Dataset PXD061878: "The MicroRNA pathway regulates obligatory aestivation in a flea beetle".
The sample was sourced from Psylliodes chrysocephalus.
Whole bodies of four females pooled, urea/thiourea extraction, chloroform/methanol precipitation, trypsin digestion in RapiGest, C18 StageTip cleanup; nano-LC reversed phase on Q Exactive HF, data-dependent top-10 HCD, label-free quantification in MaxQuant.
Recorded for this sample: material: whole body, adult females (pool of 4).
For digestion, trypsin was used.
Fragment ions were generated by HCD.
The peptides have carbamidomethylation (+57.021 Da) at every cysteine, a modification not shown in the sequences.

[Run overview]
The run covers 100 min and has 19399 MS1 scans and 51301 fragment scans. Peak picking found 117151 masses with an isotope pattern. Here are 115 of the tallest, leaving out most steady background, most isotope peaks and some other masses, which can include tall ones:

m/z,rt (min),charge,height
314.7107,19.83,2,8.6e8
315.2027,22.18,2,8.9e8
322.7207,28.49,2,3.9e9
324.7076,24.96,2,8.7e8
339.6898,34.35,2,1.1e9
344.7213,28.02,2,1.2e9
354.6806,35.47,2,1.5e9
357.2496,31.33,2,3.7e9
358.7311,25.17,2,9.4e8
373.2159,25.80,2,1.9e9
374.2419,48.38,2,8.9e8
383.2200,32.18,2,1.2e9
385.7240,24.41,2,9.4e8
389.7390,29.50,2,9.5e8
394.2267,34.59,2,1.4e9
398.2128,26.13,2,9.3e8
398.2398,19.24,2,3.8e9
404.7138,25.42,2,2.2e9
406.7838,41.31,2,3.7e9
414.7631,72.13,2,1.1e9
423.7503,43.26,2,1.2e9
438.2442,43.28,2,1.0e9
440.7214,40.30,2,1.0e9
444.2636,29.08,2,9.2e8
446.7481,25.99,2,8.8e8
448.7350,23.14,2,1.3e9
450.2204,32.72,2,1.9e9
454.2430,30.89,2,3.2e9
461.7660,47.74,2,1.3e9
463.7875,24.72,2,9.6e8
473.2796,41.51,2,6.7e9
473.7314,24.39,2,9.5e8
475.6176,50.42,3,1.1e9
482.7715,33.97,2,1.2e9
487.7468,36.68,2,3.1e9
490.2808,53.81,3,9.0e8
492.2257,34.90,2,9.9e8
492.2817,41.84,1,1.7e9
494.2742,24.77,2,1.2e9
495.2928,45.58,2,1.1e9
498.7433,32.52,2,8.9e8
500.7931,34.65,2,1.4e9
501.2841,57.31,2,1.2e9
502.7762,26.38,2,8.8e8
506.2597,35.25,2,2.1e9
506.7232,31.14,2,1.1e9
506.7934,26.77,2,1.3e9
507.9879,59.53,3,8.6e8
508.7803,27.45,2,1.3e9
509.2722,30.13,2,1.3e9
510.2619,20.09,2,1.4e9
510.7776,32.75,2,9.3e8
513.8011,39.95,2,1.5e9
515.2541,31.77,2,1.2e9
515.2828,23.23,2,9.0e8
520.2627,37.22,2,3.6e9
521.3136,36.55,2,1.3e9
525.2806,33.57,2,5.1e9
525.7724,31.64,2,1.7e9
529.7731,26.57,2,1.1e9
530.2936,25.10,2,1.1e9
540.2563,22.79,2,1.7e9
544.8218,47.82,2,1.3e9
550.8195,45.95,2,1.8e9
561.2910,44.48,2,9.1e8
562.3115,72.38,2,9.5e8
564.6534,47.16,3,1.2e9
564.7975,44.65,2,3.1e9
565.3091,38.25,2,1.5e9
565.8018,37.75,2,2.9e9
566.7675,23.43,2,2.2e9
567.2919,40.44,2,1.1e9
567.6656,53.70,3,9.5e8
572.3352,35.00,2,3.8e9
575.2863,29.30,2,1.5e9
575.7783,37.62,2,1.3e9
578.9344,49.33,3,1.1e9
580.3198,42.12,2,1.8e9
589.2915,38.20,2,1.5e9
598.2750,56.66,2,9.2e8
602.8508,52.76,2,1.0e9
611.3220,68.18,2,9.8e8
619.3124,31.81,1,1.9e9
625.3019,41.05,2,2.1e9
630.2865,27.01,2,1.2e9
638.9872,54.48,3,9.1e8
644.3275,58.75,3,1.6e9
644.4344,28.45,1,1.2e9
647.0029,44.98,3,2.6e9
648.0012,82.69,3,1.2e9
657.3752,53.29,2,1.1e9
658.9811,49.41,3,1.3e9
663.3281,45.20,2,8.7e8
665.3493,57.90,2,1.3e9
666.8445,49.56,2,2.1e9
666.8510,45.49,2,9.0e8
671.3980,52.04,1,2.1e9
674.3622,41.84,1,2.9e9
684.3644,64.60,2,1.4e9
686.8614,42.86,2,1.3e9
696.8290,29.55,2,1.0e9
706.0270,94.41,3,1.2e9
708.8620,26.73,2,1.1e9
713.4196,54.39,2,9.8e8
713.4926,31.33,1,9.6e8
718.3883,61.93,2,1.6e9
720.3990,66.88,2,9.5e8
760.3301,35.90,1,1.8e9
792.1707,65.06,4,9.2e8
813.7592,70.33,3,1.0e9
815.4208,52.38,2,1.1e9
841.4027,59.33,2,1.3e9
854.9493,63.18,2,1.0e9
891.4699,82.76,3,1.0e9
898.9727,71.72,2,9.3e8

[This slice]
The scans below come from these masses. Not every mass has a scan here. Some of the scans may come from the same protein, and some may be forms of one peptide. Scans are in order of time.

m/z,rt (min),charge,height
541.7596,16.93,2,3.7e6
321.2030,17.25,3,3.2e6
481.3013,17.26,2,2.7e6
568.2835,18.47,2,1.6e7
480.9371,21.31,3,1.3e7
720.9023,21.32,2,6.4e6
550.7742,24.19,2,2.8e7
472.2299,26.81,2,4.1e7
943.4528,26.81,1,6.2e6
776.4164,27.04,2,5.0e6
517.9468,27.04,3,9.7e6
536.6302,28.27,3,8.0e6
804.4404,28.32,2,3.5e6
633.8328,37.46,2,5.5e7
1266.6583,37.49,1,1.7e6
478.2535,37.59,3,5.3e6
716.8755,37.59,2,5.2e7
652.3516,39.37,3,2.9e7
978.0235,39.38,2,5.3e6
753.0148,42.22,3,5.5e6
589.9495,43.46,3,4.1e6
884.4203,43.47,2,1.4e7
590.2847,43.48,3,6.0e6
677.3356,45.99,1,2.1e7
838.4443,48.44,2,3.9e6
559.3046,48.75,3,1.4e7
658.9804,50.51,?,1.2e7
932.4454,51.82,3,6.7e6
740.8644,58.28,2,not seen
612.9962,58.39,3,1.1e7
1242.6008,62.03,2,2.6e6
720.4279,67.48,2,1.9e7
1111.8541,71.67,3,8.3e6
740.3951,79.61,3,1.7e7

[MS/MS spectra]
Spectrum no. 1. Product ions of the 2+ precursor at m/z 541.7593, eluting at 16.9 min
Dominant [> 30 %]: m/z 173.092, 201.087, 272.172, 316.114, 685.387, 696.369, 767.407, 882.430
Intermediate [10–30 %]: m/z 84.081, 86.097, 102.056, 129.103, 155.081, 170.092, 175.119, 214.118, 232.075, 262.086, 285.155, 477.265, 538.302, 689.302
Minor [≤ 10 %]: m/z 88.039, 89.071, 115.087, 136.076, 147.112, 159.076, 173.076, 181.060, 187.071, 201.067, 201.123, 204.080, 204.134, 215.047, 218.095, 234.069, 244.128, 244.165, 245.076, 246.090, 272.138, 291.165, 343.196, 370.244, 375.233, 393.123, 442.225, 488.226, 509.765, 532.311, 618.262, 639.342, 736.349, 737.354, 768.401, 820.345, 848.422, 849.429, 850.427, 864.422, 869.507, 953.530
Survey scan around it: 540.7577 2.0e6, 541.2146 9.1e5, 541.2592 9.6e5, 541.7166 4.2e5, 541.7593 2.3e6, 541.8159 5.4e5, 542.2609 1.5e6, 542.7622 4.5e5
First choice: AEDAGTYTVR
Match probability: 99%
Also possible: -
Protein: Titin (PSYICH_LOCUS13344, A0A9P0D1M7)
Peak labels: {"88.039": "imm(D)", "102.056": "imm(E)", "136.076": "imm(Y)", "159.076": "int(GT)", "173.092": "a_2", "175.119": "y_1", "187.071": "int(DA)", "201.087": "b_2", "201.123": "int(TV)", "245.076": "int(ED)", "316.114": "b_3", "375.233": "y_3", "538.302": "y_4", "639.342": "y_5", "696.369": "y_6", "767.407": "y_7", "864.422": "y_8-H2O", "882.430": "y_8"}

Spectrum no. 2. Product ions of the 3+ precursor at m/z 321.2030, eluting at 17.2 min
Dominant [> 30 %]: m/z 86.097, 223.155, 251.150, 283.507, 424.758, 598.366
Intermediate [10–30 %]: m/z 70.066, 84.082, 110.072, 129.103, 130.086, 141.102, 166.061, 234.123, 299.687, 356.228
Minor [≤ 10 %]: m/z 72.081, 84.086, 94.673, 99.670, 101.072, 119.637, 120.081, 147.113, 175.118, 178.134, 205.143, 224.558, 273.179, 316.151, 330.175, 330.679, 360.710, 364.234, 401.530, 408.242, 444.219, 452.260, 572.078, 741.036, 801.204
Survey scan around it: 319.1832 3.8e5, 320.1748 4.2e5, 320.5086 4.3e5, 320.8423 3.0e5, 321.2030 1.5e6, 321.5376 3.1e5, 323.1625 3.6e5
First choice: LHLPRPTK
Match probability: 99%
Also possible: -
Protein: Titin (PSYICH_LOCUS13344, A0A9P0D1M7)
Peak labels: {"70.066": "imm(P)", "84.082": "imm(K-NH3)", "86.097": "imm(L/I)", "110.072": "imm(H)", "129.103": "y_1-H2O", "130.086": "y_1-NH3", "147.113": "y_1", "223.155": "a_2", "251.150": "b_2", "283.507": "y_7+++", "299.687": "y_5++", "356.228": "y_6++", "364.234": "b_3", "424.758": "y_7++", "452.260": "int(PRPT)", "598.366": "y_5"}

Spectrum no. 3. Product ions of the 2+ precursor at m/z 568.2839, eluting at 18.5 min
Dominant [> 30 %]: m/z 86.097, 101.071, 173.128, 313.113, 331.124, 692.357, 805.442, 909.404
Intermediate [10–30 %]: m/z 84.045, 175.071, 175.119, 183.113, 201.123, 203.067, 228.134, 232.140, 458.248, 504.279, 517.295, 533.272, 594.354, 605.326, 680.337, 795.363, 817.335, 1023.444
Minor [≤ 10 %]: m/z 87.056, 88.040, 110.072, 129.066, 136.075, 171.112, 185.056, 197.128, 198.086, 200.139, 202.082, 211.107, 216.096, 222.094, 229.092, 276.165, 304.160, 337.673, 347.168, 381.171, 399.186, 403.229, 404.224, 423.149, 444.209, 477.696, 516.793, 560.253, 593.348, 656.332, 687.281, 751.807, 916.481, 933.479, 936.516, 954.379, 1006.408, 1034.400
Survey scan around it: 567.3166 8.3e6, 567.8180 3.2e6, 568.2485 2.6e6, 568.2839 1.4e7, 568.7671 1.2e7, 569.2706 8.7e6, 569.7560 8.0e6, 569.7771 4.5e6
First choice: DSQISTTVER
Match probability: 99%
Also possible: -
Protein: Titin (PSYICH_LOCUS13344, A0A9P0D1M7)
Peak labels: {"84.045": "imm(E-H2O)", "86.097": "imm(L/I)", "88.040": "a_1", "101.071": "imm(Q)", "173.128": "int(IS-CO)", "175.071": "a_2", "175.119": "y_1", "183.113": "int(IS-H2O)", "185.056": "b_2-H2O", "198.086": "int(SQ-H2O)", "201.123": "int(IS)", "203.067": "b_2", "216.096": "int(SQ)", "304.160": "y_2", "313.113": "b_3-H2O", "331.124": "b_3", "337.673": "y_6-H2O++", "403.229": "y_3", "444.209": "b_4", "458.248": "y_8-H2O++", "504.279": "y_4", "605.326": "y_5", "692.357": "y_6", "805.442": "y_7", "916.481": "y_8-NH3"}
Looks chimeric with: LNNDFEQTR (2+), giving b_2 228.134, y_2 276.165, y_3 404.224, y_4 533.272, y_5 680.337, y_6 795.363, y_7 909.404, y_8 1023.444

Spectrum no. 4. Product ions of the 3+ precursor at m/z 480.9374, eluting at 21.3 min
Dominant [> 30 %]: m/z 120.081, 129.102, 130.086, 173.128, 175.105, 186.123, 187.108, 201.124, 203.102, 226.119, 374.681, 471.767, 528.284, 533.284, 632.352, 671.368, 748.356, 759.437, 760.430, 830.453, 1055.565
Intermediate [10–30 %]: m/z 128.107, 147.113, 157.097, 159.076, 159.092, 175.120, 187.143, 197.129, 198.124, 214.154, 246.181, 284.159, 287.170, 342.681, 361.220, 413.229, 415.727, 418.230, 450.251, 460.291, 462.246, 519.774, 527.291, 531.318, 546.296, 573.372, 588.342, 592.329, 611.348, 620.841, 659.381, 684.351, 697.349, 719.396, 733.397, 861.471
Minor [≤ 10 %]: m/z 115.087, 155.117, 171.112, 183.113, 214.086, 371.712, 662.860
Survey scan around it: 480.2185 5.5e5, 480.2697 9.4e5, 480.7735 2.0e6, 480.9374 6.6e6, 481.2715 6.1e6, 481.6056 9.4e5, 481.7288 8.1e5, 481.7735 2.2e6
First choice: VTGKPQPTVAWTR
Match probability: 99%
Also possible: -
Protein: Titin (PSYICH_LOCUS13344, A0A9P0D1M7)
Peak labels: {"159.092": "imm(W)", "173.128": "a_2", "175.120": "y_1", "183.113": "b_2-H2O", "201.124": "b_2", "287.170": "int(TGK)", "415.727": "y_7++", "462.246": "y_3", "519.774": "y_9-NH3++", "528.284": "y_9++", "533.284": "y_4", "592.329": "y_10++", "611.348": "b_6", "620.841": "y_11++", "632.352": "y_5", "662.860": "y_12-NH3++", "671.368": "y_12++", "733.397": "y_6", "830.453": "y_7", "1055.565": "y_9"}
Looks chimeric with: TTGEIVSVR (2+), giving b_2 203.102, y_3 361.220, y_4 460.291, y_5 573.372, y_7 759.437

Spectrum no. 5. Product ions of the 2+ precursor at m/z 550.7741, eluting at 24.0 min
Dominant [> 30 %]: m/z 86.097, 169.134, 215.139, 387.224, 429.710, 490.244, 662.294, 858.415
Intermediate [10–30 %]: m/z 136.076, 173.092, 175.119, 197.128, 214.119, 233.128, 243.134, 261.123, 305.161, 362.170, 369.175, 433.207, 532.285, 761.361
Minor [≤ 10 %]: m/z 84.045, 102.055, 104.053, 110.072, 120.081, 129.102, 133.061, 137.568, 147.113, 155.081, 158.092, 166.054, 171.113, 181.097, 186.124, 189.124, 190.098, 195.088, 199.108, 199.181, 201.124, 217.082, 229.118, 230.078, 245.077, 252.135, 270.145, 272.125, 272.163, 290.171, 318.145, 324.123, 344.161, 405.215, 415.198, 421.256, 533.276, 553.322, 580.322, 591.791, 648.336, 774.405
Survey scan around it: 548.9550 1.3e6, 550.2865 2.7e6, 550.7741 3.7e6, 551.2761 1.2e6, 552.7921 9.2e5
First choice: IEPVGDPSMR
Match probability: 99%
Also possible: -
Protein: Titin (PSYICH_LOCUS13344, A0A9P0D1M7)
Peak labels: {"84.045": "imm(E-H2O)", "86.097": "imm(L/I)", "102.055": "imm(E)", "104.053": "imm(M)", "158.092": "y_1-NH3", "169.134": "int(PV-CO)", "175.119": "y_1", "197.128": "int(PV)", "215.139": "a_2", "243.134": "b_2", "272.125": "int(VGD)", "369.175": "int(PVGD)", "429.710": "y_8++", "490.244": "y_4", "662.294": "y_6", "761.361": "y_7", "858.415": "y_8"}

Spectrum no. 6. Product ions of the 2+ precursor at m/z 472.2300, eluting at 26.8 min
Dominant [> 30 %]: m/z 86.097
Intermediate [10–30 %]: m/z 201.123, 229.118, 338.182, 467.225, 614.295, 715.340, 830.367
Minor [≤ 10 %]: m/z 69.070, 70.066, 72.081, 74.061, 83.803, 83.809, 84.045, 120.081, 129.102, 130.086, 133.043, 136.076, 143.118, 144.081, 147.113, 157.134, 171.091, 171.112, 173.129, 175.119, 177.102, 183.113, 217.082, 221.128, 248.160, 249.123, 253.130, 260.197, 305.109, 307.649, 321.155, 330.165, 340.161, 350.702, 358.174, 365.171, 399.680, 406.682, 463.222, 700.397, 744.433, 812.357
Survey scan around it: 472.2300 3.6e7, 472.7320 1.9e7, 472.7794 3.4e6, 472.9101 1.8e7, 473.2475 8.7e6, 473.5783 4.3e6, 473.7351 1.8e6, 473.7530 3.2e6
First choice: IDTFEYR
Match probability: 99%
Also possible: -
Protein: Titin (PSYICH_LOCUS13344, A0A9P0D1M7)
Peak labels: {"74.061": "imm(T)", "84.045": "imm(E-H2O)", "86.097": "imm(L/I)", "120.081": "imm(F)", "136.076": "imm(Y)", "175.119": "y_1", "201.123": "a_2", "217.082": "int(DT)", "221.128": "int(TF-CO)", "229.118": "b_2", "249.123": "int(TF)", "307.649": "y_4++", "321.155": "y_2-NH3", "330.165": "b_3", "338.182": "y_2", "358.174": "y_5++", "406.682": "y_6-H2O++", "463.222": "parent-H2O++", "467.225": "y_3", "614.295": "y_4", "715.340": "y_5", "812.357": "y_6-H2O", "830.367": "y_6"}

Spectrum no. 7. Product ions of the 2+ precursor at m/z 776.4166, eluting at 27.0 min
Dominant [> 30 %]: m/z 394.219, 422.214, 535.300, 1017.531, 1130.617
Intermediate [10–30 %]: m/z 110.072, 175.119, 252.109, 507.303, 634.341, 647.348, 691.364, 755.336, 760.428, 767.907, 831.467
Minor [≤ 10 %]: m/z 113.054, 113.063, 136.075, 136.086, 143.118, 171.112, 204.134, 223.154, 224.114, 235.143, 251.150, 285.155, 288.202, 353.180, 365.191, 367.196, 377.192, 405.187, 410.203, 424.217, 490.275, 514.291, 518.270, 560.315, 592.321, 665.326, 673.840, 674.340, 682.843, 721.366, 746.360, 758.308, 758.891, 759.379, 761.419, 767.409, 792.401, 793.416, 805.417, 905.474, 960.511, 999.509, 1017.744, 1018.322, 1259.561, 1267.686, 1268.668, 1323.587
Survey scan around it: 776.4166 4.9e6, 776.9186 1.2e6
First choice: AVNHLGEAISSANIR
Match probability: 99%
Also possible: -
Protein: Titin (PSYICH_LOCUS13344, A0A9P0D1M7)
Peak labels: {"110.072": "imm(H)", "143.118": "a_2", "171.112": "b_2", "175.119": "y_1", "223.154": "int(HL-CO)", "224.114": "int(NH-CO)", "251.150": "int(HL)", "252.109": "int(NH)", "285.155": "b_3", "288.202": "y_2", "365.191": "int(NHL)", "394.219": "a_4", "405.187": "b_4-NH3", "422.214": "b_4", "507.303": "a_5", "518.270": "b_5-NH3", "535.300": "b_5", "560.315": "y_5", "592.321": "b_6", "634.341": "y_12++", "647.348": "y_6", "682.843": "y_13-NH3++", "691.364": "y_13++", "721.366": "b_7", "760.428": "y_7", "767.409": "parent-H2O++", "767.907": "parent-NH3++", "792.401": "b_8", "831.467": "y_8", "960.511": "y_9", "1017.531": "y_10", "1130.617": "y_11", "1267.686": "y_12"}

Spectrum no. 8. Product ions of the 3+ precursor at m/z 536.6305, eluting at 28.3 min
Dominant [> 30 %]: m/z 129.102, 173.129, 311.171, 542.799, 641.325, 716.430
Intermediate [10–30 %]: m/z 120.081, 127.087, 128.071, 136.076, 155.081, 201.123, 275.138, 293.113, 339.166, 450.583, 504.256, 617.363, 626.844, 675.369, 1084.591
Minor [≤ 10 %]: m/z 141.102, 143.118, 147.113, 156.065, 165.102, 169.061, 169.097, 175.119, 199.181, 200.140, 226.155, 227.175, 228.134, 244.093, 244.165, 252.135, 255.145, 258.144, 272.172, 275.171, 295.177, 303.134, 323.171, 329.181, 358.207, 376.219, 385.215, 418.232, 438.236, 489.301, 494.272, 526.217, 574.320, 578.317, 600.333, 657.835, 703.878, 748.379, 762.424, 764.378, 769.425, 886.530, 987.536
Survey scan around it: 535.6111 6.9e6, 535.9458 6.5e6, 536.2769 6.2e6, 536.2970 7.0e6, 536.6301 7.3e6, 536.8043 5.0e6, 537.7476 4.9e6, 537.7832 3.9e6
First choice: SLGPPAPPQFSQKPR as its M+1 isotope
Match probability: 99%
Also possible: -
Protein: Titin (PSYICH_LOCUS13344, A0A9P0D1M7)
Peak labels: {"120.081": "imm(F)", "173.129": "a_2", "175.119": "y_1", "201.123": "b_2", "252.135": "int(GPP)", "255.145": "y_2-NH3", "258.144": "b_3", "272.172": "y_2", "323.171": "int(PPQ)", "450.583": "y_12+++", "494.272": "y_8++", "542.799": "y_9++", "578.317": "y_10++", "626.844": "y_11++", "675.369": "y_12++", "703.878": "y_13++", "762.424": "y_6", "987.536": "y_8", "1084.591": "y_9"}

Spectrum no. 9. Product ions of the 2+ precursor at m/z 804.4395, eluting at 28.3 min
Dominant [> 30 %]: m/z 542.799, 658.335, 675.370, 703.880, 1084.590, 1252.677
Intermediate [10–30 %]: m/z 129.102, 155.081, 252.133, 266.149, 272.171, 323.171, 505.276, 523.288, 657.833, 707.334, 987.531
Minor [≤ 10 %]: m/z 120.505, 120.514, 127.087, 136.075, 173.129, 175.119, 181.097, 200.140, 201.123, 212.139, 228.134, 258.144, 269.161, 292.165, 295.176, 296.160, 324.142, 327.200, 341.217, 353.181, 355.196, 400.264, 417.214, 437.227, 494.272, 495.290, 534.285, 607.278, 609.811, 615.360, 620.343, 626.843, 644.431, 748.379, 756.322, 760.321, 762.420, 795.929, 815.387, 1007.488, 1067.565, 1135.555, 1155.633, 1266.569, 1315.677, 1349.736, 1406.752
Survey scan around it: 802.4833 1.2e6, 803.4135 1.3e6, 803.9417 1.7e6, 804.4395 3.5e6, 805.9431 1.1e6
First choice: SLGPPAPPQFSQKPR as its M+1 isotope
Match probability: 99%
Also possible: -
Protein: Titin (PSYICH_LOCUS13344, A0A9P0D1M7)
Peak labels: {"127.087": "int(GP-CO)", "155.081": "int(GP)", "173.129": "a_2", "175.119": "y_1", "201.123": "b_2", "252.133": "int(GPP)", "258.144": "b_3", "266.149": "int(PPA)", "272.171": "y_2", "323.171": "int(PPQ)", "327.200": "a_4", "355.196": "b_4", "400.264": "y_3", "437.227": "y_7-NH3++", "494.272": "y_8++", "495.290": "a_6", "505.276": "b_6-H2O", "523.288": "b_6", "534.285": "y_9-NH3++", "542.799": "y_9++", "615.360": "y_5", "620.343": "b_7", "626.843": "y_11++", "675.370": "y_12++", "703.880": "y_13++", "762.420": "y_6", "987.531": "y_8", "1067.565": "y_9-NH3", "1084.590": "y_9", "1155.633": "y_10", "1252.677": "y_11", "1349.736": "y_12", "1406.752": "y_13"}

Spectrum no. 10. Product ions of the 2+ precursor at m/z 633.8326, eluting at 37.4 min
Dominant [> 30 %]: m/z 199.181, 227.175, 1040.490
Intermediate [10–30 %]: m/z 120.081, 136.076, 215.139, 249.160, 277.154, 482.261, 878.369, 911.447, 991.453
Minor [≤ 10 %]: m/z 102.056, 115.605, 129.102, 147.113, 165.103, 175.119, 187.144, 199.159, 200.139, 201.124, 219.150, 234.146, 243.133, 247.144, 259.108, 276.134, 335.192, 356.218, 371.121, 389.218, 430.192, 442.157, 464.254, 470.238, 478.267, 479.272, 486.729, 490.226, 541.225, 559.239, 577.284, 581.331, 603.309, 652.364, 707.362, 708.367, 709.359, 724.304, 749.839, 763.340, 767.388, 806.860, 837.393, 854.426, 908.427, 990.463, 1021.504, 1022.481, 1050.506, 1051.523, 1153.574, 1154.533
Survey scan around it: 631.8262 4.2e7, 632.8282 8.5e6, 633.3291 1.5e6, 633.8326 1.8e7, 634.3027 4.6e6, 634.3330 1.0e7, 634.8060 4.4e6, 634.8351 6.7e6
First choice: LLEGSDAVFTSK
Match probability: 99%
Also possible: -
Protein: Titin (PSYICH_LOCUS13344, A0A9P0D1M7)
Peak labels: {"102.056": "imm(E)", "120.081": "imm(F)", "129.102": "y_1-H2O", "147.113": "y_1", "199.181": "a_2", "215.139": "int(LE-CO)", "219.150": "int(VF-CO)", "227.175": "b_2", "234.146": "y_2", "243.133": "int(LE)", "247.144": "int(VF)", "335.192": "y_3", "356.218": "b_3", "464.254": "y_4-H2O", "482.261": "y_4", "581.331": "y_5", "652.364": "y_6", "767.388": "y_7", "837.393": "y_8-NH3", "854.426": "y_8", "911.447": "y_9", "1022.481": "y_10-H2O", "1040.490": "y_10", "1153.574": "y_11"}

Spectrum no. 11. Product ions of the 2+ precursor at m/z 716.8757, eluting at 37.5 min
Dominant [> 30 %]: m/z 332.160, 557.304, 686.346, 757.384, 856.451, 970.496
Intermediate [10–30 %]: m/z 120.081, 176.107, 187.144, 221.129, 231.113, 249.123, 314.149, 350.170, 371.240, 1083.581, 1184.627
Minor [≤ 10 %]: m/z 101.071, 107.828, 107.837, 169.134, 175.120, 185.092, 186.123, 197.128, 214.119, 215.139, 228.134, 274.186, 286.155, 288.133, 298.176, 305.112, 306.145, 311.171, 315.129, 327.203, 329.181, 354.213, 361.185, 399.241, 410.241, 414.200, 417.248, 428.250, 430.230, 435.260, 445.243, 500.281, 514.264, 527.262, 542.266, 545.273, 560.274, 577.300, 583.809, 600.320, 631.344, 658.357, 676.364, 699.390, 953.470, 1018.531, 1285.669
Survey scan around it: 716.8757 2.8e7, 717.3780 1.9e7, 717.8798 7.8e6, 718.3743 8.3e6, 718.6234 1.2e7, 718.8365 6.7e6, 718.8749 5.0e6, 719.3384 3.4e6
First choice: FTTINVAEGEPVR
Match probability: 99%
Also possible: -
Protein: Titin (PSYICH_LOCUS13344, A0A9P0D1M7)
Peak labels: {"120.081": "imm(F)", "169.134": "int(PV-CO)", "175.120": "y_1", "186.123": "int(NV-CO)", "187.144": "int(TI-CO)", "197.128": "int(PV)", "214.119": "int(NV)", "215.139": "int(TI)", "221.129": "a_2", "228.134": "int(IN)", "231.113": "b_2-H2O", "249.123": "b_2", "274.186": "y_2", "311.171": "int(TIN-H2O)", "327.203": "int(INV)", "329.181": "int(TIN)", "332.160": "b_3-H2O", "350.170": "b_3", "354.213": "y_3-NH3", "371.240": "y_3", "414.200": "int(NVAE)", "428.250": "int(TINV)", "430.230": "int(TTIN)", "445.243": "b_4-H2O", "500.281": "y_4", "557.304": "y_5", "560.274": "b_5-NH3", "577.300": "b_5", "583.809": "y_11-H2O++", "658.357": "b_6-H2O", "676.364": "b_6", "686.346": "y_6", "757.384": "y_7", "856.451": "y_8", "953.470": "y_9-NH3", "970.496": "y_9", "1083.581": "y_10", "1184.627": "y_11", "1285.669": "y_12"}

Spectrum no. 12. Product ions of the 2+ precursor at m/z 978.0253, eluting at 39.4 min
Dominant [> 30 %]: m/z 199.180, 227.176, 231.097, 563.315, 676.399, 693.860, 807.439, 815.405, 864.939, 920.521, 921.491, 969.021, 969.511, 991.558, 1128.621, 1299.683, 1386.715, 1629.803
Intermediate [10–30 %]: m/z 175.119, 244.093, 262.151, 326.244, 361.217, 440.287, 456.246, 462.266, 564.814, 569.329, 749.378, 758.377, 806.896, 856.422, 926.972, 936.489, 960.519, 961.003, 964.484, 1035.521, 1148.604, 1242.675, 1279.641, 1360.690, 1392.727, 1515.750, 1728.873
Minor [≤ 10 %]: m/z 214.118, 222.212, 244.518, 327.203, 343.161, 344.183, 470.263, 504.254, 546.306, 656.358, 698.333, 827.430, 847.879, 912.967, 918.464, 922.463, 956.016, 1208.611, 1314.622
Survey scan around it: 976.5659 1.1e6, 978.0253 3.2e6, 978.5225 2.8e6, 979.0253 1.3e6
First choice: ILVNESGNHALMITTVSR
Match probability: 99%
Also possible: -
Protein: Titin (PSYICH_LOCUS13344, A0A9P0D1M7)
Peak labels: {"175.119": "y_1", "199.180": "a_2", "214.118": "int(VN)", "227.176": "b_2", "244.093": "int(NE)", "262.151": "y_2", "326.244": "b_3", "327.203": "int(LVN)", "343.161": "int(VNE)", "361.217": "y_3", "440.287": "b_4", "456.246": "int(LVNE)", "462.266": "y_4", "563.315": "y_5", "564.814": "y_10++", "569.329": "b_5", "656.358": "b_6", "676.399": "y_6", "693.860": "y_13++", "749.378": "y_14-H2O++", "758.377": "y_14++", "806.896": "y_15-NH3++", "807.439": "y_7", "815.405": "y_15++", "827.430": "b_8", "856.422": "y_16-NH3++", "864.939": "y_16++", "912.967": "y_17-NH3++", "920.521": "y_8", "936.489": "a_9", "964.484": "b_9", "969.021": "parent-H2O++", "969.511": "parent-NH3++", "991.558": "y_9", "1035.521": "b_10", "1128.621": "y_10", "1148.604": "b_11", "1279.641": "b_12", "1299.683": "y_12", "1386.715": "y_13", "1392.727": "b_13", "1515.750": "y_14", "1629.803": "y_15", "1728.873": "y_16"}

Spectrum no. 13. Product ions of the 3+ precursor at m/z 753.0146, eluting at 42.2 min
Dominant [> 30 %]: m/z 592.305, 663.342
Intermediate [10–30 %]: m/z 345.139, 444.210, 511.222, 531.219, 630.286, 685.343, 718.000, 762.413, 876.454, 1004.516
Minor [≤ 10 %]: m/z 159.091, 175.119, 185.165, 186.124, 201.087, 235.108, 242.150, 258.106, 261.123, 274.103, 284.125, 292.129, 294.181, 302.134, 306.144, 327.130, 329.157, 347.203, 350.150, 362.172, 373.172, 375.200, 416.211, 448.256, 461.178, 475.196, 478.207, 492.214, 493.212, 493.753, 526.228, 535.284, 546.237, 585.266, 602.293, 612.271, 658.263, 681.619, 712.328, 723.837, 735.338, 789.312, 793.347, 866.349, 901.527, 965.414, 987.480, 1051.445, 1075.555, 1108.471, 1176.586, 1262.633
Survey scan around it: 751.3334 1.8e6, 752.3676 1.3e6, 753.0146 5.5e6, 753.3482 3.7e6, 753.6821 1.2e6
First choice: VSDAAWYQCTAQNVAGSTATR
Match probability: 99%
Also possible: -
Protein: Titin (PSYICH_LOCUS13344, A0A9P0D1M7)
Peak labels: {"159.091": "imm(W)", "175.119": "y_1", "274.103": "int(SDA)", "284.125": "b_3-H2O", "292.129": "int(YQ)", "302.134": "b_3", "345.139": "int(SDAA)", "347.203": "y_3", "350.150": "int(WY)", "373.172": "b_4", "416.211": "a_5", "444.210": "b_5", "448.256": "y_4", "461.178": "int(QCTA)", "478.207": "int(WYQ)", "493.753": "y_10-H2O++", "535.284": "y_5", "592.305": "y_6", "602.293": "a_6", "612.271": "b_6-H2O", "630.286": "b_6", "663.342": "y_7", "723.837": "y_14-H2O++", "762.413": "y_8", "793.347": "b_7", "876.454": "y_9", "987.480": "y_10-NH3", "1004.516": "y_10", "1075.555": "y_11", "1176.586": "y_12"}

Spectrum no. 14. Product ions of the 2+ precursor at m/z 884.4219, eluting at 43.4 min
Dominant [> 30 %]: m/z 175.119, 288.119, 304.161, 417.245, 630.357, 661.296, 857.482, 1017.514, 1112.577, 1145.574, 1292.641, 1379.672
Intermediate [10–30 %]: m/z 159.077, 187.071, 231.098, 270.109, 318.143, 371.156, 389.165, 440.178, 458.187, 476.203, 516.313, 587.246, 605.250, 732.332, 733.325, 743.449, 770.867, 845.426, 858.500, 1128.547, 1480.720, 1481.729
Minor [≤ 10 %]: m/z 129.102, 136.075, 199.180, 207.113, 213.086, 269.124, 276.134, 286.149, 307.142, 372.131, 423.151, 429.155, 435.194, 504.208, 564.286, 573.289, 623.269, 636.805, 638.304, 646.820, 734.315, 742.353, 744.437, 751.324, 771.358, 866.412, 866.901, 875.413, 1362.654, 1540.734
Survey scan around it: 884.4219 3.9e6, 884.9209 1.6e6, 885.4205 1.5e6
First choice: TGETSFQCNLNVIER
Match probability: 99%
Also possible: -
Protein: Titin (PSYICH_LOCUS13344, A0A9P0D1M7)
Peak labels: {"159.077": "b_2", "175.119": "y_1", "187.071": "int(GE)", "213.086": "int(ET-H2O)", "231.098": "int(ET)", "270.109": "b_3-H2O", "276.134": "int(FQ)", "286.149": "y_2-H2O", "288.119": "b_3", "304.161": "y_2", "371.156": "b_4-H2O", "389.165": "b_4", "417.245": "y_3", "458.187": "b_5-H2O", "476.203": "b_5", "516.313": "y_4", "564.286": "y_9-H2O++", "573.289": "y_9++", "605.250": "b_6-H2O", "623.269": "b_6", "630.357": "y_5", "646.820": "y_10++", "751.324": "b_7", "857.482": "y_7", "875.413": "parent-H2O++", "1017.514": "y_8", "1128.547": "y_9-NH3", "1145.574": "y_9", "1292.641": "y_10", "1362.654": "y_11-NH3", "1379.672": "y_11", "1480.720": "y_12", "1481.729": "y_12 isotope"}

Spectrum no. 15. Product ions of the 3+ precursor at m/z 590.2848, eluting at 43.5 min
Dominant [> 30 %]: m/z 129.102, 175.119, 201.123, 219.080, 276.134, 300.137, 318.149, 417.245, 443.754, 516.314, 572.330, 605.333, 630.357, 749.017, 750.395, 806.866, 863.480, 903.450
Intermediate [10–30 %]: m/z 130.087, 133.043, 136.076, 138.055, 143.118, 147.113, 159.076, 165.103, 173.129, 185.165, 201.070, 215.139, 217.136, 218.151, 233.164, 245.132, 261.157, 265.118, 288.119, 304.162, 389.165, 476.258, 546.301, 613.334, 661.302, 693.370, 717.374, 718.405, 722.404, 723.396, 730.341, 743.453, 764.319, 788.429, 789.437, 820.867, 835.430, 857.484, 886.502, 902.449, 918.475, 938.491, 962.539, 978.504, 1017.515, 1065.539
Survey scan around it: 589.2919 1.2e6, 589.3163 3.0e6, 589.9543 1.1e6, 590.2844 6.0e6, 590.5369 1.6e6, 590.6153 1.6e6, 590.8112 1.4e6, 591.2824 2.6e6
First choice: TGETSFQCNLNVIER as its M+1 isotope
Match probability: 99%
Also possible: -
Protein: Titin (PSYICH_LOCUS13344, A0A9P0D1M7)
Peak labels: {"133.043": "imm(C(cam))", "159.076": "b_2", "175.119": "y_1", "288.119": "b_3", "304.162": "y_2", "389.165": "b_4", "417.245": "y_3", "516.314": "y_4", "613.334": "y_5-NH3", "630.357": "y_5", "857.484": "y_7", "1017.515": "y_8"}

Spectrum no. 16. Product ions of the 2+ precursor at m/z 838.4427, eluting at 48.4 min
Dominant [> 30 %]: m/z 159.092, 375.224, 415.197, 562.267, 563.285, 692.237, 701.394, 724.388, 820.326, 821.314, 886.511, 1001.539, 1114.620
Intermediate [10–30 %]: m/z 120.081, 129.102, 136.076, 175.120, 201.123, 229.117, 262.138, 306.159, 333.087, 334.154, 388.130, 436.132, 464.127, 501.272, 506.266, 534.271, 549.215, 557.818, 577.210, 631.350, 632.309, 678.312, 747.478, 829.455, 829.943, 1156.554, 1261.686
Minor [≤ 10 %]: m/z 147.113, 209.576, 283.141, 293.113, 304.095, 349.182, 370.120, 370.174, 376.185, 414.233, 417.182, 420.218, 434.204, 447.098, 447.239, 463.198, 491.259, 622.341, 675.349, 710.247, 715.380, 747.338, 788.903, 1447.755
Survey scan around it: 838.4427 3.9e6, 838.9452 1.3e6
First choice: VEWFLN[Deamidated]GKPLAASSR
Match probability: 99%
Also possible: -
Protein: Titin (PSYICH_LOCUS13344, A0A9P0D1M7)
Peak labels: {"120.081": "imm(F)", "159.092": "imm(W)", "175.120": "y_1", "201.123": "a_2", "229.117": "b_2", "306.159": "int(WF-CO)", "334.154": "int(WF)", "349.182": "y_3", "376.185": "int(FLN[Deamidated])", "414.233": "int(LN[Deamidated]GK)", "415.197": "b_3", "420.218": "y_4", "447.239": "int(WFL)", "463.198": "int(EWF)", "491.259": "y_5", "501.272": "y_10++", "534.271": "a_4", "557.818": "y_11++", "562.267": "b_4", "622.341": "y_12-H2O++", "631.350": "y_12++", "675.349": "b_5", "701.394": "y_7", "715.380": "y_13-H2O++", "724.388": "y_13++", "788.903": "y_14++", "886.511": "y_9", "1001.539": "y_10", "1114.620": "y_11", "1261.686": "y_12", "1447.755": "y_13"}

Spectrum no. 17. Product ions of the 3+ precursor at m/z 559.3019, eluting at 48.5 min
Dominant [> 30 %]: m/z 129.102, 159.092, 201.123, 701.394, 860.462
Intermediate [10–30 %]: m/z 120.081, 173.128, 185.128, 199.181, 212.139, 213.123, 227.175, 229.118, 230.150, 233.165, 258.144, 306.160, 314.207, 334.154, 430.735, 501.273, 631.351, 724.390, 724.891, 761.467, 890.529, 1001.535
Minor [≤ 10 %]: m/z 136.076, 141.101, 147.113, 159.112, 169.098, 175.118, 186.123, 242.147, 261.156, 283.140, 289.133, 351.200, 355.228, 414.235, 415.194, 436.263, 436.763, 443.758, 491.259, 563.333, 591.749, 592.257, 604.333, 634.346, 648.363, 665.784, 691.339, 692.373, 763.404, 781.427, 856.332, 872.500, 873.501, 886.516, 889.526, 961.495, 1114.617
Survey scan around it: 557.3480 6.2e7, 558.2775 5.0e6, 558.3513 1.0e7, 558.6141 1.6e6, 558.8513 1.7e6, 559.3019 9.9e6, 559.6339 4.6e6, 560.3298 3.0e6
Same neutral mass as scan 16, in a different charge state and at about the same time. The peaks in common include that scan's y_5, y_7, y_9, y_10, y_10++, y_11, y_12++ and y_13++.
First choice: VEWFLN[Deamidated]GKPLAASSR
Match probability: 90%
Also possible: -
Protein: Titin (PSYICH_LOCUS13344, A0A9P0D1M7)
Peak labels: {"120.081": "imm(F)", "159.092": "imm(W)", "175.118": "y_1", "201.123": "a_2", "229.118": "b_2", "351.200": "y_7++", "414.235": "int(LN[Deamidated]GK)", "415.194": "b_3", "443.758": "y_9++", "491.259": "y_5", "501.273": "y_10++", "604.333": "y_6", "631.351": "y_12++", "701.394": "y_7", "724.390": "y_13++", "724.891": "y_13++ isotope", "886.516": "y_9", "1001.535": "y_10", "1114.617": "y_11"}

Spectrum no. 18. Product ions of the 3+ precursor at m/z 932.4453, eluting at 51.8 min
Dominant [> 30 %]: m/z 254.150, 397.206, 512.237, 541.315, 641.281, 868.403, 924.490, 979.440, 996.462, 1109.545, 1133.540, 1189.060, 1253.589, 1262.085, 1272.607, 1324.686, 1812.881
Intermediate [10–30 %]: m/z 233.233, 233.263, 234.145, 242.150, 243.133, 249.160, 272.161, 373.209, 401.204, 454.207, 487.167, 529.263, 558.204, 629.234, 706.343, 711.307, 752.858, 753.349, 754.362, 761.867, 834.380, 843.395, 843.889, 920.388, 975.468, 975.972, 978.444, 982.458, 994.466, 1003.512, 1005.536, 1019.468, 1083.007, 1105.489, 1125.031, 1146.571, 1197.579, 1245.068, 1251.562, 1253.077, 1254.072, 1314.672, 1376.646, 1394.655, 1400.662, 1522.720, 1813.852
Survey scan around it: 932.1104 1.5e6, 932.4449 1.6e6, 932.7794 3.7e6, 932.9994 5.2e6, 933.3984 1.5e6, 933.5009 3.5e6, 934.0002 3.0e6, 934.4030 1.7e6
First choice: ASIEQTSQHPDSLQYIQNLEDYSK as its M+1 isotope
Match probability: 99%
Also possible: -
Protein: Titin (PSYICH_LOCUS13344, A0A9P0D1M7)
Peak labels: {"234.145": "y_2", "242.150": "int(LQ)", "243.133": "int(IE)", "254.150": "b_3-H2O", "272.161": "b_3", "373.209": "a_4", "397.206": "y_3", "401.204": "b_4", "454.207": "int(TSQH)", "512.237": "y_4", "529.263": "b_5", "641.281": "y_5", "752.858": "b_14-H2O++", "753.349": "b_14-NH3++", "754.362": "y_6", "761.867": "b_14++", "834.380": "b_15-H2O++", "843.395": "b_15++", "868.403": "y_7", "975.468": "y_16++", "975.972": "y_16++ isotope", "978.444": "y_8-H2O", "979.440": "y_8-NH3", "982.458": "b_9", "996.462": "y_8", "1083.007": "y_18++", "1109.545": "y_9", "1125.031": "y_19-NH3++", "1133.540": "y_19++", "1189.060": "y_20-NH3++", "1197.579": "y_20++", "1253.077": "y_21-H2O++", "1253.589": "y_21-NH3++", "1262.085": "y_21++", "1272.607": "y_10", "1376.646": "b_13-H2O", "1394.655": "b_13", "1400.662": "y_11", "1522.720": "b_14", "1812.881": "y_15"}

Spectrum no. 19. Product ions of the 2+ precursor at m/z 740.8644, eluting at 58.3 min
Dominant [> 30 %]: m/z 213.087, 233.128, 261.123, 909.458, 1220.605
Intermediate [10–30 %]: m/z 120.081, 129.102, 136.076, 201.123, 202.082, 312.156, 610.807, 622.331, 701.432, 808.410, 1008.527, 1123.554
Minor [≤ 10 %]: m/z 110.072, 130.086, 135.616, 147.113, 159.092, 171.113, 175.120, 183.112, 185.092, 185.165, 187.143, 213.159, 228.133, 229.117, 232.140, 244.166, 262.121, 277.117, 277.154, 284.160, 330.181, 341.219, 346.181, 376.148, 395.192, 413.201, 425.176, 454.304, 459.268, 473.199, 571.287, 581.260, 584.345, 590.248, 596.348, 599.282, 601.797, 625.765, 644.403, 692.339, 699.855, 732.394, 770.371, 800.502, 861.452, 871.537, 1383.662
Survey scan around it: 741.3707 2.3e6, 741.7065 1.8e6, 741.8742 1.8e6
First choice: PYPDVTWYINGR
Match probability: 99%
Also possible: -
Protein: Titin (PSYICH_LOCUS13344, A0A9P0D1M7)
Peak labels: {"136.076": "imm(Y)", "159.092": "imm(W)", "175.120": "y_1", "183.112": "int(VT-H2O)", "185.092": "int(PD-CO)", "201.123": "int(VT)", "213.087": "int(PD)", "228.133": "int(IN)", "232.140": "y_2", "233.128": "a_2", "261.123": "b_2", "277.154": "int(YI)", "312.156": "int(PDV)", "330.181": "a_3", "346.181": "y_3", "376.148": "int(YPD)", "413.201": "int(PDVT)", "459.268": "y_4", "473.199": "b_4", "599.282": "int(PDVTW)", "601.797": "y_10-H2O++", "610.807": "y_10++", "622.331": "y_5", "692.339": "y_11++", "808.410": "y_6", "909.458": "y_7", "1008.527": "y_8", "1123.554": "y_9", "1220.605": "y_10", "1383.662": "y_11"}

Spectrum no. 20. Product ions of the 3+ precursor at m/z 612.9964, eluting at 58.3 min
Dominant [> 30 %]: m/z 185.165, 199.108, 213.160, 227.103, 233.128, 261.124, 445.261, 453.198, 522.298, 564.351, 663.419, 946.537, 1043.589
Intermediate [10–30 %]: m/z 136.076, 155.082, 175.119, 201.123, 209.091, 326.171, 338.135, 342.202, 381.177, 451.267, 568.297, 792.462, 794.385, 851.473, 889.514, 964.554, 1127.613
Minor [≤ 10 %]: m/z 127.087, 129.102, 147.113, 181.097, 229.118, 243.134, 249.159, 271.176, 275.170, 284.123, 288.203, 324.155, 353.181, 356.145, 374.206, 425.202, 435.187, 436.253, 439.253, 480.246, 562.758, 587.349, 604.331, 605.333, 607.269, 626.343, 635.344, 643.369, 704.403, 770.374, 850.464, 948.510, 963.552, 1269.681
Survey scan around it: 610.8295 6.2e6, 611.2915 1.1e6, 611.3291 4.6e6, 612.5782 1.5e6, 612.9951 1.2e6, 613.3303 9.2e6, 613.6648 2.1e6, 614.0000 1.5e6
First choice: VIEPEPEPGPEVIYLR
Match probability: 99%
Also possible: -
Protein: Titin (PSYICH_LOCUS13344, A0A9P0D1M7)
Peak labels: {"127.087": "int(PG-CO)", "136.076": "imm(Y)", "155.082": "int(PG)", "175.119": "y_1", "185.165": "a_2", "199.108": "int(EP-CO)", "201.123": "int(EV-CO)", "209.091": "int(EP-H2O)", "213.160": "b_2", "227.103": "int(EP)", "229.118": "int(EV)", "243.134": "int(IE)", "271.176": "y_2-NH3", "284.123": "int(EPG)", "288.203": "y_2", "324.155": "int(PEP)", "326.171": "int(PEV)", "338.135": "int(EPE-H2O)", "342.202": "b_3", "356.145": "int(EPE)", "381.177": "int(PEPG)", "436.253": "y_7-H2O++", "439.253": "b_4", "445.261": "y_7++", "451.267": "y_3", "453.198": "int(EPEP)", "480.246": "int(PGPEV)", "522.298": "y_9++", "564.351": "y_4", "568.297": "b_5", "607.269": "int(PEPEPG)", "626.343": "y_11-H2O++", "635.344": "y_11++", "663.419": "y_5", "792.462": "y_6", "794.385": "b_7", "889.514": "y_7", "946.537": "y_8", "1043.589": "y_9", "1269.681": "y_11"}

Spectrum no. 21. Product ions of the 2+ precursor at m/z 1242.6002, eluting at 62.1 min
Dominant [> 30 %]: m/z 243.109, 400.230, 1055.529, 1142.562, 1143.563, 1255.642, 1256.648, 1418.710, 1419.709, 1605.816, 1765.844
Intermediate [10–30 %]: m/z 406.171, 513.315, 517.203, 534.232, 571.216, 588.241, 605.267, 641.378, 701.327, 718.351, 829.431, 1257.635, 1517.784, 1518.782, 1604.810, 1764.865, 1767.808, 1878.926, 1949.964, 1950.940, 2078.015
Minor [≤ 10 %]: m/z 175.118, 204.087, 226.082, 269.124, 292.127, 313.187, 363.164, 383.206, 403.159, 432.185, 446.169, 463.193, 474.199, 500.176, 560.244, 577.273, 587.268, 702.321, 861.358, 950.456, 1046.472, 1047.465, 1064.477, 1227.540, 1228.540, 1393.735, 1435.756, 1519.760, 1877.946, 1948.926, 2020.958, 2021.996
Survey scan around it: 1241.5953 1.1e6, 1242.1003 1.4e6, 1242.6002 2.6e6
First choice: NQYGAAICSVYISPEGMQIPQR as its M+2 isotope
Match probability: 99%
Also possible: -
Protein: Titin (PSYICH_LOCUS13344, A0A9P0D1M7)
Peak labels: {"175.118": "y_1", "226.082": "b_2-NH3", "243.109": "b_2", "292.127": "int(QY)", "313.187": "int(GAAI)", "363.164": "int(YGAA)", "383.206": "y_3-NH3", "400.230": "y_3", "406.171": "b_3", "446.169": "b_4-NH3", "463.193": "b_4", "513.315": "y_4", "517.203": "b_5-NH3", "534.232": "b_5", "577.273": "a_6", "587.268": "b_6-H2O", "588.241": "b_6-NH3", "605.267": "b_6", "641.378": "y_5", "701.327": "b_7-NH3", "718.351": "b_7", "829.431": "y_7", "861.358": "b_8-NH3", "1046.472": "b_10-H2O", "1047.465": "b_10-NH3", "1055.529": "y_9", "1064.477": "b_10", "1142.562": "y_10", "1143.563": "y_10 isotope", "1227.540": "b_11", "1228.540": "b_11 isotope", "1255.642": "y_11", "1256.648": "y_11 isotope", "1418.710": "y_12", "1419.709": "y_12 isotope", "1517.784": "y_13", "1518.782": "y_13 isotope", "1604.810": "y_14", "1605.816": "y_14 isotope", "1764.865": "y_15", "1877.946": "y_16", "1948.926": "y_17"}

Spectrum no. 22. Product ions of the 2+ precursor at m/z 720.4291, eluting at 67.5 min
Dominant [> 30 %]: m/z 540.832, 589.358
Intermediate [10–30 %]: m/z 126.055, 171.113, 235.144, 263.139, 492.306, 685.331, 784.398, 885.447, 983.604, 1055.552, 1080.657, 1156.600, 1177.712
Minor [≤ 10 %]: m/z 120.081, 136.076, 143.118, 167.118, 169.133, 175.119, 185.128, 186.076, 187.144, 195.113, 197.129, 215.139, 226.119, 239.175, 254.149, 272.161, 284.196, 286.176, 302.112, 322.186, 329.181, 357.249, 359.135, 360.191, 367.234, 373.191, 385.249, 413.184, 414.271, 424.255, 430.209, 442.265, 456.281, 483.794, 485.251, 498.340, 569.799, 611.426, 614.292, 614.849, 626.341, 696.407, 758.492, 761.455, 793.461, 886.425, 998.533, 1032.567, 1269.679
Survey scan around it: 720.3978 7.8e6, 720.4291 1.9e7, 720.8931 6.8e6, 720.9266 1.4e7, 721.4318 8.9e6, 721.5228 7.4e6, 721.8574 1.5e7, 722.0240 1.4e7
First choice: VYPPPQFIIPLR
Match probability: 90%
Also possible: -
Protein: Titin (PSYICH_LOCUS13344, A0A9P0D1M7)
Peak labels: {"120.081": "imm(F)", "136.076": "imm(Y)", "167.118": "int(PP-CO)", "175.119": "y_1", "195.113": "int(PP)", "226.119": "int(PQ)", "235.144": "a_2", "263.139": "b_2", "360.191": "b_3", "483.794": "y_8-NH3++", "492.306": "y_8++", "498.340": "y_4", "540.832": "y_9++", "589.358": "y_10++", "611.426": "y_5", "696.407": "int(PPQFII)", "758.492": "y_6", "983.604": "y_8", "1080.657": "y_9", "1177.712": "y_10"}
Looks chimeric with: VALTGLTVAEYFR (2+), giving b_2 171.113, b_3 284.196, y_2 322.186, b_5 442.265, y_3 485.251, y_4 614.292, y_5 685.331, y_6 784.398, y_7 885.447, y_8 998.533, y_9 1055.552, y_10 1156.600, y_11 1269.679

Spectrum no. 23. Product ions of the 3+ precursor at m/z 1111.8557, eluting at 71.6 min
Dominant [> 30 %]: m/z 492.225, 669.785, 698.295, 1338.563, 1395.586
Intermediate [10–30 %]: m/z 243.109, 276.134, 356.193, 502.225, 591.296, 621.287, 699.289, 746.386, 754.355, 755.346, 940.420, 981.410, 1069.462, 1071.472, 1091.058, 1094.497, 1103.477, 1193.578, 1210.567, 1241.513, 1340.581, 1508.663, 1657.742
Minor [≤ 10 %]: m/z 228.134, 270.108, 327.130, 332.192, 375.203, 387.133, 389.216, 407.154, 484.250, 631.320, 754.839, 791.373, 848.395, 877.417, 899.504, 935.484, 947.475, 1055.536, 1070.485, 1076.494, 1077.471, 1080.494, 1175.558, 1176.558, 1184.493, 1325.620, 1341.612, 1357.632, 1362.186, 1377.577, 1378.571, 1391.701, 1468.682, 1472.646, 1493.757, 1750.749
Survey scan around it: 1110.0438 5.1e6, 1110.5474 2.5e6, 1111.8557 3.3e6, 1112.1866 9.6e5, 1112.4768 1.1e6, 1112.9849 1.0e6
First choice: LTYNESTGDIVFQINQIGPGDEGEYVCNAK as its M+2 isotope
Match probability: 90%
Also possible: LTYNESTGDIVFQIN[Deamidated]QIGPGDEGEYVCNAK as its M+1 isotope (confidence 5%)
The extra dalton could be deamidation or an isotope peak.
Protein: Titin (PSYICH_LOCUS13344, A0A9P0D1M7)
Peak labels, taking the likeliest candidate: {"228.134": "int(IN)", "243.109": "int(NQ)", "270.108": "int(PGD)", "276.134": "int(FQ)", "327.130": "int(GPGD)", "332.192": "y_3", "356.193": "int(QIN)", "375.203": "int(VFQ)", "389.216": "int(FQI)", "407.154": "int(YNE)", "484.250": "int(QINQ)", "492.225": "y_4", "591.296": "y_5", "621.287": "b_5", "669.785": "y_12++", "698.295": "y_13++", "754.355": "y_6", "754.839": "y_14++", "755.346": "y_14++ isotope", "940.420": "y_8", "981.410": "b_9", "1069.462": "y_9", "1076.494": "b_10-H2O", "1077.471": "b_10-NH3", "1094.497": "b_10", "1175.558": "b_11-H2O", "1176.558": "b_11-NH3", "1184.493": "y_10", "1193.578": "b_11", "1241.513": "y_11", "1338.563": "y_12", "1377.577": "y_13-H2O", "1378.571": "y_13-NH3", "1395.586": "y_13", "1468.682": "b_13", "1508.663": "y_14", "1750.749": "y_16"}

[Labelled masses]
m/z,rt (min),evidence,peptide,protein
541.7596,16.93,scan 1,AEDAGTYTVR,Titin (A0A9P0D1M7)
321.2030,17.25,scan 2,LHLPRPTK,Titin (A0A9P0D1M7)
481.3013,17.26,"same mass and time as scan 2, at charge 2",LHLPRPTK,Titin (A0A9P0D1M7)
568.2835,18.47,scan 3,DSQISTTVER,Titin (A0A9P0D1M7)
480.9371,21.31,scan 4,VTGKPQPTVAWTR,Titin (A0A9P0D1M7)
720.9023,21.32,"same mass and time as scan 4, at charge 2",VTGKPQPTVAWTR,Titin (A0A9P0D1M7)
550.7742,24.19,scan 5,IEPVGDPSMR,Titin (A0A9P0D1M7)
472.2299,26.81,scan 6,IDTFEYR,Titin (A0A9P0D1M7)
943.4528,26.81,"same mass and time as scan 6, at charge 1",IDTFEYR,Titin (A0A9P0D1M7)
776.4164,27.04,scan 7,AVNHLGEAISSANIR,Titin (A0A9P0D1M7)
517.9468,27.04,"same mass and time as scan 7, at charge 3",AVNHLGEAISSANIR,Titin (A0A9P0D1M7)
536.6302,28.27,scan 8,SLGPPAPPQFSQKPR as its M+1 isotope,Titin (A0A9P0D1M7)
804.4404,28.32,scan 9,SLGPPAPPQFSQKPR as its M+1 isotope,Titin (A0A9P0D1M7)
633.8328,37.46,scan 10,LLEGSDAVFTSK,Titin (A0A9P0D1M7)
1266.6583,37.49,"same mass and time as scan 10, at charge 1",LLEGSDAVFTSK,Titin (A0A9P0D1M7)
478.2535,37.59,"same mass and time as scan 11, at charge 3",FTTINVAEGEPVR,Titin (A0A9P0D1M7)
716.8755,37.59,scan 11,FTTINVAEGEPVR,Titin (A0A9P0D1M7)
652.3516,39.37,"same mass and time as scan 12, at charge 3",ILVNESGNHALMITTVSR,Titin (A0A9P0D1M7)
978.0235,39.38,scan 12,ILVNESGNHALMITTVSR,Titin (A0A9P0D1M7)
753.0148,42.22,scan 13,VSDAAWYQCTAQNVAGSTATR,Titin (A0A9P0D1M7)
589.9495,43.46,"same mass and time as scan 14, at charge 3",TGETSFQCNLNVIER,Titin (A0A9P0D1M7)
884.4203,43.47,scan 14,TGETSFQCNLNVIER,Titin (A0A9P0D1M7)
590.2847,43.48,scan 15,TGETSFQCNLNVIER as its M+1 isotope,Titin (A0A9P0D1M7)
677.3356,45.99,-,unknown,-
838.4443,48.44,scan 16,VEWFLN[Deamidated]GKPLAASSR,Titin (A0A9P0D1M7)
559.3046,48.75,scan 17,VEWFLN[Deamidated]GKPLAASSR,Titin (A0A9P0D1M7)
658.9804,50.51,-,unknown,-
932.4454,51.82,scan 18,ASIEQTSQHPDSLQYIQNLEDYSK as its M+1 isotope,Titin (A0A9P0D1M7)
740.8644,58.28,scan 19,PYPDVTWYINGR,Titin (A0A9P0D1M7)
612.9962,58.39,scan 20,VIEPEPEPGPEVIYLR,Titin (A0A9P0D1M7)
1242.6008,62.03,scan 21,NQYGAAICSVYISPEGMQIPQR as its M+2 isotope,Titin (A0A9P0D1M7)
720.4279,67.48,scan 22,VYPPPQFIIPLR,Titin (A0A9P0D1M7)
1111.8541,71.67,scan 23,LTYNESTGDIVFQINQIGPGDEGEYVCNAK as its M+2 isotope,Titin (A0A9P0D1M7)
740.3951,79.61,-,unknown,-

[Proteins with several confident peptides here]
- Scans 1, 2, 3, 4, 5, 6, 7, 8, 9, 10, 11, 12, 13, 14, 15, 16, 17, 18, 19, 20, 21, 22 and 23: 20 peptides of Titin (PSYICH_LOCUS13344, A0A9P0D1M7). These scans cover residues 84-96, 109-160, 187-193, 213-237, 241-252, 379-390, 400-417, 431-445, 457-469, 515-535, 553-576, 593-604, 620-644, 692-715 and 797-821 of its 4818 residues.